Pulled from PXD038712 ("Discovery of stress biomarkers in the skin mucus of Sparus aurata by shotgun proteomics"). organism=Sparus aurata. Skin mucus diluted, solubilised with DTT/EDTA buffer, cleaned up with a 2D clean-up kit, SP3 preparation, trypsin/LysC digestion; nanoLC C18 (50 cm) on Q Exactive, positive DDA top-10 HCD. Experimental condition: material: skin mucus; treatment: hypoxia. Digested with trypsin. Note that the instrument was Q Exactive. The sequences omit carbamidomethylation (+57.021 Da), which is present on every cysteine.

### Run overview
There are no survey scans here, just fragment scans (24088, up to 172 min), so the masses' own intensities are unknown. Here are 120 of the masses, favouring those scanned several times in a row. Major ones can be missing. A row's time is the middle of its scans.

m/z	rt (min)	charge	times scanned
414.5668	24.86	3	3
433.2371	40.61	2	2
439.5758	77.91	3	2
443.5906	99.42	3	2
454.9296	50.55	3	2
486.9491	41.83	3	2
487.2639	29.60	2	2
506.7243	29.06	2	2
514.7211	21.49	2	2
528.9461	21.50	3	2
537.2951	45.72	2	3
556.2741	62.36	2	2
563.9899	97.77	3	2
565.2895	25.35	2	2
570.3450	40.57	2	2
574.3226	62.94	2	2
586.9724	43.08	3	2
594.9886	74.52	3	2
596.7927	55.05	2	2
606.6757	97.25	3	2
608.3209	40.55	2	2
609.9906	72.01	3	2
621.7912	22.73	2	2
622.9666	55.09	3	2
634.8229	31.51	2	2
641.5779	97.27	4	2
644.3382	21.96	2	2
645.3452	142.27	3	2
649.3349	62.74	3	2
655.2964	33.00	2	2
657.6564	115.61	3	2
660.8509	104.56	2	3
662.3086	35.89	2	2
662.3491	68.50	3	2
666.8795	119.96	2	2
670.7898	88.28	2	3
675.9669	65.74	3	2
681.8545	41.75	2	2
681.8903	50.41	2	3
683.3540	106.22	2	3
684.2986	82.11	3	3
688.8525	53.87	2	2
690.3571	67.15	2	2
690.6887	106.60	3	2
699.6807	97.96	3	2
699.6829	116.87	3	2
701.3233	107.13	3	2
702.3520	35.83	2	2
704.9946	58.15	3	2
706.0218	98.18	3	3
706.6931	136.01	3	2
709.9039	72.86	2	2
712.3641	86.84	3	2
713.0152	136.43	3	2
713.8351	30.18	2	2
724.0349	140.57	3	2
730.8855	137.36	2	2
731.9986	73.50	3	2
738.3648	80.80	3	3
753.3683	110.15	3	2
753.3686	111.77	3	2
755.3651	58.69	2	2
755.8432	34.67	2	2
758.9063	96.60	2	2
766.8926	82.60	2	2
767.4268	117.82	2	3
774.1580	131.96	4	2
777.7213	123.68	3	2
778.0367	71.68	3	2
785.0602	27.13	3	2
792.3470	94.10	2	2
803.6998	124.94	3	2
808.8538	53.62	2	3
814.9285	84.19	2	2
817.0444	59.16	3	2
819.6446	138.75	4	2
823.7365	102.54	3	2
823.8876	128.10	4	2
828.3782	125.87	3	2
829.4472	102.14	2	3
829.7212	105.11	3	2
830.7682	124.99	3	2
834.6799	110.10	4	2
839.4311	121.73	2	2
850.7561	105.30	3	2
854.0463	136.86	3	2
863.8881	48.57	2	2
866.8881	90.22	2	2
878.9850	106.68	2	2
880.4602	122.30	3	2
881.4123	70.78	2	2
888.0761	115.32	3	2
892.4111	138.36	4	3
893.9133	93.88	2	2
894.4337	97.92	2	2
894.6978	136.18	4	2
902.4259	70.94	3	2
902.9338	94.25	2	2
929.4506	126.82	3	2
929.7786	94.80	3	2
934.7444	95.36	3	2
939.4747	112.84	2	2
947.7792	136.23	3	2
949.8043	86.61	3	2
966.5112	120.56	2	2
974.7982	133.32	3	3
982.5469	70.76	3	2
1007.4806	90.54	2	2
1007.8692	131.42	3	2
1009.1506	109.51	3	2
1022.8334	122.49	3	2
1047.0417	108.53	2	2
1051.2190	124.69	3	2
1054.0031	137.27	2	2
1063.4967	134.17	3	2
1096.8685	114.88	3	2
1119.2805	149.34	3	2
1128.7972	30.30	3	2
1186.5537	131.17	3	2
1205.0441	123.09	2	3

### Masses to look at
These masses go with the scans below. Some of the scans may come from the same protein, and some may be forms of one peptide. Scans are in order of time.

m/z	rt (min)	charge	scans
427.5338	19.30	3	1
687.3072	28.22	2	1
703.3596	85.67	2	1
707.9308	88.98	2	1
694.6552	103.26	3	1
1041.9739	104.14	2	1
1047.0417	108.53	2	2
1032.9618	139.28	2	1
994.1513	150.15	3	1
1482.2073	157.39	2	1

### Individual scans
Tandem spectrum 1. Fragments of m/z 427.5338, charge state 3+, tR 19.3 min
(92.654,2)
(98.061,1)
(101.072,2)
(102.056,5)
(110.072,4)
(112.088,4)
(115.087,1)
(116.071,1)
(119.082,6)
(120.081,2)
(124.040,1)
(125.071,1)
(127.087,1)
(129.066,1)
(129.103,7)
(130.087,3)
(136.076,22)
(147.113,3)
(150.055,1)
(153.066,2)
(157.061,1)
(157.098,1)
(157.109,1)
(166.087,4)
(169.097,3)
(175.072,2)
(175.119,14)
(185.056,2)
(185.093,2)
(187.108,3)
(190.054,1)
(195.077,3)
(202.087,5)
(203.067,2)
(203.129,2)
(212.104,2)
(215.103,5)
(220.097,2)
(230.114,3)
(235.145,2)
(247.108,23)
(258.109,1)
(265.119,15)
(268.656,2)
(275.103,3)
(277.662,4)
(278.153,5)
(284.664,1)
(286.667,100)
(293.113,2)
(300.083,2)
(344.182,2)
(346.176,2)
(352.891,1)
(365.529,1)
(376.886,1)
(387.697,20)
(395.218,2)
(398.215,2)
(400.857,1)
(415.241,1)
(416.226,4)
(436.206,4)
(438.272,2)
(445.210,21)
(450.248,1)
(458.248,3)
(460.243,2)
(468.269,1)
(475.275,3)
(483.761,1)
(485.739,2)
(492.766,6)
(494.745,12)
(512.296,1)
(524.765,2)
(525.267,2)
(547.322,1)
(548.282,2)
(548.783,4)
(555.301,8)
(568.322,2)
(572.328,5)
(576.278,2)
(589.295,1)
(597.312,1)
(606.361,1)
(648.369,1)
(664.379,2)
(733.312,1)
Labelled peaks: y1 +R at 175.119, y4 +SGR at 475.275, y5 +P at 572.328, y5^2+ at 286.667, y6^2+ +D at 344.182, y7^2+ +S at 387.697, y8^2+ +D at 445.210, y9^2+ +V at 494.745, y10^2+ +Y at 576.278, b2 +EY at 293.113, y1-H2O at 157.109, y4-NH3 at 458.248, y5-NH3 at 555.301, y5-H2O^2+ at 277.662, y5-NH3^2+ at 278.153, y8-H2O^2+ at 436.206, y9-H2O^2+ at 485.739, b2-H2O at 275.103, a1 at 102.056, a2 at 265.119, PS-CO internal at 157.098, DS-CO internal at 175.072, DS-H2O internal at 185.056, PS internal at 185.093, VD-CO internal at 187.108, DS internal at 203.067, VD internal at 215.103, PSGR internal at 398.215, imm. R-NH3 at 112.088, imm. Y at 136.076
Peptide candidates:
* EYVDSDPSGRR (0.99)
From: Scinderin like b (scinlb, A0A671XSP4)

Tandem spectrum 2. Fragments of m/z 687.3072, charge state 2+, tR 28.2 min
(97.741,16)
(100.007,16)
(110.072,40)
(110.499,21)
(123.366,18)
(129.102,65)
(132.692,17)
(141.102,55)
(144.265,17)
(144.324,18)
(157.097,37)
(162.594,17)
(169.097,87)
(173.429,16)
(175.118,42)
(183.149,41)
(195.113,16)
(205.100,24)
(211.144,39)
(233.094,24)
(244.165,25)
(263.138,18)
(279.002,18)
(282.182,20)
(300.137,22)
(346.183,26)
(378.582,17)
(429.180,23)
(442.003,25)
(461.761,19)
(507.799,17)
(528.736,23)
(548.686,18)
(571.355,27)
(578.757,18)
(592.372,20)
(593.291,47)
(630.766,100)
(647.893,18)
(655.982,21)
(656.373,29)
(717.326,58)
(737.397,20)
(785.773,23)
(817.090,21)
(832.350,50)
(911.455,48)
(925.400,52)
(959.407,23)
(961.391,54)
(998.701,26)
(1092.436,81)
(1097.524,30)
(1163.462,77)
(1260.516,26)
Labelled peaks: y1 +R at 175.118, y3 +GN at 346.183, y6 +NQE at 717.326, y7 +D at 832.350, y8 +E at 961.391, y9 +M at 1092.436, y10 +A at 1163.462, y11 +P at 1260.516, y11^2+ at 630.766, b2 +LP at 211.144, b3 +A at 282.182, a2 at 183.149, PAM internal at 300.137, PAME internal at 429.180
Peptide candidates:
* LPAMEDNQEGNR (0.99)
From: Cystathionine beta-synthase (CBS, A0A671XCX4)

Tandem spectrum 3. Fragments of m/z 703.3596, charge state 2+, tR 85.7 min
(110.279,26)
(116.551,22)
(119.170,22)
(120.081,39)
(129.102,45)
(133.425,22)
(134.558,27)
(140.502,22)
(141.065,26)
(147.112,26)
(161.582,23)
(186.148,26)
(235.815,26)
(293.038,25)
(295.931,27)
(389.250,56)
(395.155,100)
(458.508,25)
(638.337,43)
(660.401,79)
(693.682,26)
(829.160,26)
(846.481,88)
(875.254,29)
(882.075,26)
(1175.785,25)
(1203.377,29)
Labelled peaks: y1 +K at 147.112, y4 +GGK at 389.250, y7 +SAL at 660.401, y8 +W at 846.481, y1-H2O at 129.102, b4-H2O at 395.155, imm. F at 120.081
Peptide candidates:
* EPADFWSALGGKK (0.90)
From: Scinderin like b (scinlb, A0A671XSP4)

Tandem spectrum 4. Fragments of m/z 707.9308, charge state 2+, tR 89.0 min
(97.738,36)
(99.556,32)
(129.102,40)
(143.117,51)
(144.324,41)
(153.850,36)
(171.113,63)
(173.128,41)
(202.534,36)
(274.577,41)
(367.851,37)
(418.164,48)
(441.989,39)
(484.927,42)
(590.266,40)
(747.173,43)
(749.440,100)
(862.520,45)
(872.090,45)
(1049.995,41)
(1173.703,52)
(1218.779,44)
Labelled peaks: y6 at 749.440, y7 +L at 862.520, y10 +PTI at 1173.703, b2 +AV at 171.113, a2 at 143.117
Peptide candidates:
* AVAPTILPNILHR (0.90)
From: Cystathionine beta-synthase (CBS, A0A671XCX4)

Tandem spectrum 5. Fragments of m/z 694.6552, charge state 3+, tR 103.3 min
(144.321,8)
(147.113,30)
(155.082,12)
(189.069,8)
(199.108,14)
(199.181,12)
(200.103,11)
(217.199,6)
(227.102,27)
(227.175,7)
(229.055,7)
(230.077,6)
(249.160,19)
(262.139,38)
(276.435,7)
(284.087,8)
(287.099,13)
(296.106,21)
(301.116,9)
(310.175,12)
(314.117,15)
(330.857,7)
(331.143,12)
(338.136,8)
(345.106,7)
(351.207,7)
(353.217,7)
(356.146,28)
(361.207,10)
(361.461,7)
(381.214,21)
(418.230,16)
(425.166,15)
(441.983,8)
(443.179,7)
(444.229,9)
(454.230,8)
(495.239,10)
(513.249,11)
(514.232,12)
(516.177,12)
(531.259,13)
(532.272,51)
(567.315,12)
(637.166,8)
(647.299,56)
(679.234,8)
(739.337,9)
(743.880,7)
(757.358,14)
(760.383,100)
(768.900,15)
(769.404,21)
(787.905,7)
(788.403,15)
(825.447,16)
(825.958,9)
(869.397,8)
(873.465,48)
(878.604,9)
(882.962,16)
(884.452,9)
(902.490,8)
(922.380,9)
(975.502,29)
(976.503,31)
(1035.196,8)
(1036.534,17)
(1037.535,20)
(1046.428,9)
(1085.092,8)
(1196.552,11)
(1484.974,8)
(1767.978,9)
Labelled peaks: y1 +K at 147.113, y2 +D at 262.139, y3 +V at 361.207, y4 +G at 418.230, y5 +N at 532.272, y6 +D at 647.299, y7 +L at 760.383, y8 +I at 873.465, y9 +Y at 1036.534, y10 +C at 1196.552, b2 +QA at 200.103, b3 +M at 331.143, b4 +L at 444.229, b5 +S at 531.259, b7 +PE at 757.358, b9 +EC at 1046.428, b3-NH3 at 314.117, b5-H2O at 513.249, b5-NH3 at 514.232, b7-H2O at 739.337, PE-CO internal at 199.108, IL-CO internal at 199.181, PE internal at 227.102, IL internal at 227.175, DN internal at 230.077, DNG internal at 287.099, PEE-H2O internal at 338.136, PEE internal at 356.146, SPEE internal at 443.179, PEEC internal at 516.177, PEECY internal at 679.234, y9 iso1 at 1037.535
Peptide candidates:
* QAMLSPEECYILDNGVDK (0.99)
From: Scinderin like b (scinlb, A0A671XSP4)

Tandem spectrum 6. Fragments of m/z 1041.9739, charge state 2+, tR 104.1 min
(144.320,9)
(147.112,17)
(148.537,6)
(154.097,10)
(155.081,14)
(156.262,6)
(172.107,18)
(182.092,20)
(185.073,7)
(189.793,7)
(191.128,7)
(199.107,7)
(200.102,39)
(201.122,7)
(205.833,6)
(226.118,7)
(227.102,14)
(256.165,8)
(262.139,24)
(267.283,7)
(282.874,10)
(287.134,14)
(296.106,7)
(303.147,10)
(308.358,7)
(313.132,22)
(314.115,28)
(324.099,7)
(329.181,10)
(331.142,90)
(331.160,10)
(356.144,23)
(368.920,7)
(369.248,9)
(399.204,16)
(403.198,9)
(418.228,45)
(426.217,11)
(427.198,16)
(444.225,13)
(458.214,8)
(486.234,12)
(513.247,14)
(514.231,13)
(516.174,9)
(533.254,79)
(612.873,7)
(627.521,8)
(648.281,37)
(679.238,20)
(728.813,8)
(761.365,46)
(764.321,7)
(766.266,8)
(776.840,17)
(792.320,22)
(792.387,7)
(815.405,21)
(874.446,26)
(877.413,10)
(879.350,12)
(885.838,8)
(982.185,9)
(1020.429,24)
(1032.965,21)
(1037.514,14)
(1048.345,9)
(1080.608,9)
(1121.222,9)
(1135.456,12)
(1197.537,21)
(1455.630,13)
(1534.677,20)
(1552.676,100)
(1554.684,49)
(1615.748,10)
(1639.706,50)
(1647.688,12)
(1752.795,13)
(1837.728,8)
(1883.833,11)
Relative to scan 5, the neutral mass is about 0.99 Da heavier. Shared peaks include scan 5's b2, b3, b4, y1, y2 and y4. Moved by the same mass: scan 5's y5 to 533.254, y6 to 648.281, y7 to 761.365, y8 to 874.446, y9 to 1037.514.
Labelled peaks: y1 +K at 147.112, y2 +D at 262.139, y4 +GV at 418.228, y5 +N(deam) at 533.254, y6 +D at 648.281, y7 +L at 761.365, y8 +I at 874.446, y9 +Y at 1037.514, y10 +C at 1197.537, y12 +EE at 1455.630, y13 +P at 1552.676, y13^2+ at 776.840, y14 +S at 1639.706, y15 +L at 1752.795, y16 +M at 1883.833, b2 +QA at 200.102, b3 +M at 331.142, b4 +L at 444.225, y13-H2O at 1534.677, b2-H2O at 182.092, b3-H2O at 313.132, b3-NH3 at 314.115, b4-H2O at 426.217, b4-NH3 at 427.198, b5-H2O at 513.247, b5-NH3 at 514.231, b14-H2O at 1647.688, a2 at 172.107, a3 at 303.147, precursor-H2O^2+ at 1032.965, PE-CO internal at 199.107, LS internal at 201.122, PE internal at 227.102, CY-CO internal at 296.106, CY internal at 324.099, PEE internal at 356.144, AMLS internal at 403.198, PEEC internal at 516.174, PEECY internal at 679.238, PEECYI internal at 792.320
Peptide candidates:
* QAMLSPEECYILDN(deam)GVDK (0.99)
From: Scinderin like b (scinlb, A0A671XSP4)

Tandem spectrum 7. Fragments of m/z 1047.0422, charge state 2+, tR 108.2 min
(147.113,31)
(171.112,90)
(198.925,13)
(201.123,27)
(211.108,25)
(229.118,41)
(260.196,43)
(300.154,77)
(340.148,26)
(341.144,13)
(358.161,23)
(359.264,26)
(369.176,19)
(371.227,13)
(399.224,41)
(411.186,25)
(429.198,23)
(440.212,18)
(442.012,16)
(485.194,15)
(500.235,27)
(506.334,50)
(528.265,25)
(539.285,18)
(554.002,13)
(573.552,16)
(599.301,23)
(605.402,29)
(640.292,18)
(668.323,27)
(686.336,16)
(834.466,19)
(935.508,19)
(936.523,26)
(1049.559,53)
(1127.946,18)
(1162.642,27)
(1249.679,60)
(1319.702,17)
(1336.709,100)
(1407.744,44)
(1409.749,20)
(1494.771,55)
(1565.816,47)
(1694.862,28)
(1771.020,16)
Labelled peaks: y1 +K at 147.113, y2 +L at 260.196, y3 +V at 359.264, y4 +F at 506.334, y5 +V at 605.402, y7 +ND at 834.466, y8 +T at 935.508, y9 +N at 1049.559, y10 +L at 1162.642, y11 +S at 1249.679, y12 +S at 1336.709, y13 +A at 1407.744, y14 +S at 1494.771, y15 +A at 1565.816, y16 +E at 1694.862, b2 +AV at 171.112, b3 +E at 300.154, b4 +V at 399.224, b5 +E at 528.265, b6 +A at 599.301, b7 +S at 686.336, b7-H2O at 668.323, a4 at 371.227, SL internal at 201.123, VE-H2O internal at 211.108, VE internal at 229.118, EVE-H2O internal at 340.148, EVE internal at 358.161, EVEA internal at 429.198
Peptide candidates:
* AVEVEASASSLNTNDVFVLK (0.99)
From: Scinderin like b (scinlb, A0A671XSP4)

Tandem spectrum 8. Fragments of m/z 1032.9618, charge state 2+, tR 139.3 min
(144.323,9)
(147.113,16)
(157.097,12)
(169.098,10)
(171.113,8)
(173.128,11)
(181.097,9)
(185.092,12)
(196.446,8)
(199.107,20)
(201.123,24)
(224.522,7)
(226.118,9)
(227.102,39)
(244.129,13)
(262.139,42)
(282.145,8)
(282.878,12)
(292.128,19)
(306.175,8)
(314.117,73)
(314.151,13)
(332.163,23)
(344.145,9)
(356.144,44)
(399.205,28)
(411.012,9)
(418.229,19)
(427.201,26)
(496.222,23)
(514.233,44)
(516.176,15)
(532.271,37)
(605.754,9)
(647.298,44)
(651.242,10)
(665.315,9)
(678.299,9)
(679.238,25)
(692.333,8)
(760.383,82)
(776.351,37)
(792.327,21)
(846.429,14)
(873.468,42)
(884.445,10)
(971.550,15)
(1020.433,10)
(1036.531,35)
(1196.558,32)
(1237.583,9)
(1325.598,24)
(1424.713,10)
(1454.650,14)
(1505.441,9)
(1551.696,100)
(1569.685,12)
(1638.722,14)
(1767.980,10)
Against scan 5, this peptide measures about 17.03 Da lighter. Shared peaks include that scan's y2, y4, y5, y6, y7, y8, y9 and y10. Moved by the same mass: that scan's b3 to 314.117, b4 to 427.201, b5 to 514.233.
Labelled peaks: y1 +K at 147.113, y2 +D at 262.139, y4 +GV at 418.229, y5 +N at 532.271, y6 +D at 647.298, y7 +L at 760.383, y8 +I at 873.468, y9 +Y at 1036.531, y10 +C at 1196.558, y11 +E at 1325.598, y12 +E at 1454.650, y13 +P at 1551.696, y13^2+ at 776.351, y14 +S at 1638.722, b3 +(pyro)-QAM at 314.117, b4 +L at 427.201, b5 +S at 514.233, y2-H2O at 244.129, b5-H2O at 496.222, a4 at 399.205, GV internal at 157.097, LS-CO internal at 173.128, SP internal at 185.092, PE-CO internal at 199.107, LS internal at 201.123, PE internal at 227.102, MLS-H2O internal at 314.151, MLS internal at 332.163, PEE internal at 356.144, PEEC internal at 516.176, PEECY internal at 679.238, PEECYI internal at 792.327
Peptide candidates:
* (pyro)-QAMLSPEECYILDNGVDK (0.99)
From: Scinderin like b (scinlb, A0A671XSP4)

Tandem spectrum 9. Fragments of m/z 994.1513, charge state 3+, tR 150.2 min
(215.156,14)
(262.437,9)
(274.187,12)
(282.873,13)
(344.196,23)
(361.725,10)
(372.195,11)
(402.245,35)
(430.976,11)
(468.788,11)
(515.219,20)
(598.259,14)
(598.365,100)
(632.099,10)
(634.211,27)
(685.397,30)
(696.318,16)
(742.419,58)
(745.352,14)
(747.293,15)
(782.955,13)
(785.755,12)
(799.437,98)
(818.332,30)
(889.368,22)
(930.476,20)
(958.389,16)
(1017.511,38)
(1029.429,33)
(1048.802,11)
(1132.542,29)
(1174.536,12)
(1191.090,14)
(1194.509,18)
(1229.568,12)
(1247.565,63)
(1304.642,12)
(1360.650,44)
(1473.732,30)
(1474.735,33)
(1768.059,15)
Labelled peaks: y2 +VR at 274.187, y3 +Q at 402.245, y5 +PV at 598.365, y6 +S at 685.397, y7 +G at 742.419, y8 +G at 799.437, y9 +M at 930.476, y10 +S at 1017.511, y11 +D at 1132.542, y12 +D at 1247.565, y13 +L at 1360.650, y14 +L at 1473.732, b5 at 634.211, b6 +L at 747.293, b7 +A at 818.332, b8 +A at 889.368, b11 +SAF at 1194.509, b9-H2O at 958.389, b10-H2O at 1029.429, y14 iso1 at 1474.735
Peptide candidates:
* CTQDELAASAFLTVLLDDSMGGSPVQVR (0.99)
From: Scinderin like b (scinlb, A0A671XSP4)

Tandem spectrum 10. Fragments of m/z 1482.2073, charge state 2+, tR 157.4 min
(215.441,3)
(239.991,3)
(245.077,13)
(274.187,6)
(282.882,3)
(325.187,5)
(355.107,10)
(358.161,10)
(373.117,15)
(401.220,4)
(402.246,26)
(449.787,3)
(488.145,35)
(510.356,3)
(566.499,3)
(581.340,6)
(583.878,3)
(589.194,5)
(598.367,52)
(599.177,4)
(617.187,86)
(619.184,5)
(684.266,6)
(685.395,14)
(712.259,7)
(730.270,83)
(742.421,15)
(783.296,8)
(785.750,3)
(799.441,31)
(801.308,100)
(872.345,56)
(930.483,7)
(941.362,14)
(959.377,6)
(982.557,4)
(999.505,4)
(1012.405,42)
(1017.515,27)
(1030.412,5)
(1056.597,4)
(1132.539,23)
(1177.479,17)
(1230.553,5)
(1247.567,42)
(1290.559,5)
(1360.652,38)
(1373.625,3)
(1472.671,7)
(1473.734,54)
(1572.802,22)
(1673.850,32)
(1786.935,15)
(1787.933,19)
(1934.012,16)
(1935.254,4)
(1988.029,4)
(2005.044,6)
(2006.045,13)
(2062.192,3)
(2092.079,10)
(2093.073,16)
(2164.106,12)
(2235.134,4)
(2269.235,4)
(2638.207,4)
Relative to scan 9, the neutral mass is about 17.03 Da lighter. The peaks in common include scan 9's y7, y8, y9, y10, y11, y12, y13 and y14. Shifted by that mass: that scan's b5 to 617.187, b6 to 730.270, b7 to 801.308, b8 to 872.345, b11 to 1177.479.
Labelled peaks: y2 +VR at 274.187, y3 +Q at 402.246, y5 +PV at 598.367, y6 +S at 685.395, y7 +G at 742.421, y8 +G at 799.441, y9 +M at 930.483, y10 +S at 1017.515, y11 +D at 1132.539, y12 +D at 1247.567, y13 +L at 1360.652, y14 +L at 1473.734, y15 +V at 1572.802, y16 +T at 1673.850, y17 +L at 1786.935, y18 +F at 1934.012, y19 +A at 2005.044, y20 +S at 2092.079, b3 +CTQ(-nh3) at 373.117, b4 +D at 488.145, b5 +E at 617.187, b6 +L at 730.270, b7 +A at 801.308, b8 +A at 872.345, b9 +S at 959.377, b10 +A at 1030.412, b11 +F at 1177.479, b12 +L at 1290.559, y5-NH3 at 581.340, y10-H2O at 999.505, y19-NH3 at 1988.029, b3-H2O at 355.107, b5-H2O at 599.177, b6-H2O at 712.259, b7-H2O at 783.296, b9-H2O at 941.362, b10-H2O at 1012.405, b14-H2O at 1472.671, a5 at 589.194, DE internal at 245.077, PVQ internal at 325.187, DEL internal at 358.161, y17 iso1 at 1787.933, y19 iso1 at 2006.045, y20 iso1 at 2093.073
Peptide candidates:
* CTQ(-nh3)DELAASAFLTVLLDDSMGGSPVQVR (0.75)
* anything else (0.25)
From: Scinderin like b (scinlb, A0A671XSP4), if the peptide is right

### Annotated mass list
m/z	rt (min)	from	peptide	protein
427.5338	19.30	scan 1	EYVDSDPSGRR	scinlb
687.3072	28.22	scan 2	LPAMEDNQEGNR	CBS
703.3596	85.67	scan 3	EPADFWSALGGKK	scinlb
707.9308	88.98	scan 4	AVAPTILPNILHR	CBS
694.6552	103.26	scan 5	QAMLSPEECYILDNGVDK	scinlb
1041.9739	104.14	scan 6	QAMLSPEECYILDN(deam)GVDK	scinlb
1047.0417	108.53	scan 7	AVEVEASASSLNTNDVFVLK	scinlb
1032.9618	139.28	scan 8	(pyro)-QAMLSPEECYILDNGVDK	scinlb
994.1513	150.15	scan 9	CTQDELAASAFLTVLLDDSMGGSPVQVR	scinlb
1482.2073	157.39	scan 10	CTQ(-nh3)DELAASAFLTVLLDDSMGGSPVQVR (uncertain)	scinlb, if the peptide is right

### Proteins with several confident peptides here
- Scans 1, 3, 5, 6, 7, 8 and 9: 5 peptides of Scinderin like b (scinlb, A0A671XSP4). These scans cover residues 278-295, 453-480, 533-552, 592-604 and 681-691 of its 731 residues. Scan 10 may belong here too.
- Scans 2 and 4: 2 peptides of Cystathionine beta-synthase (CBS, A0A671XCX4). These scans cover residues 41-52 and 95-107 of its 597 residues.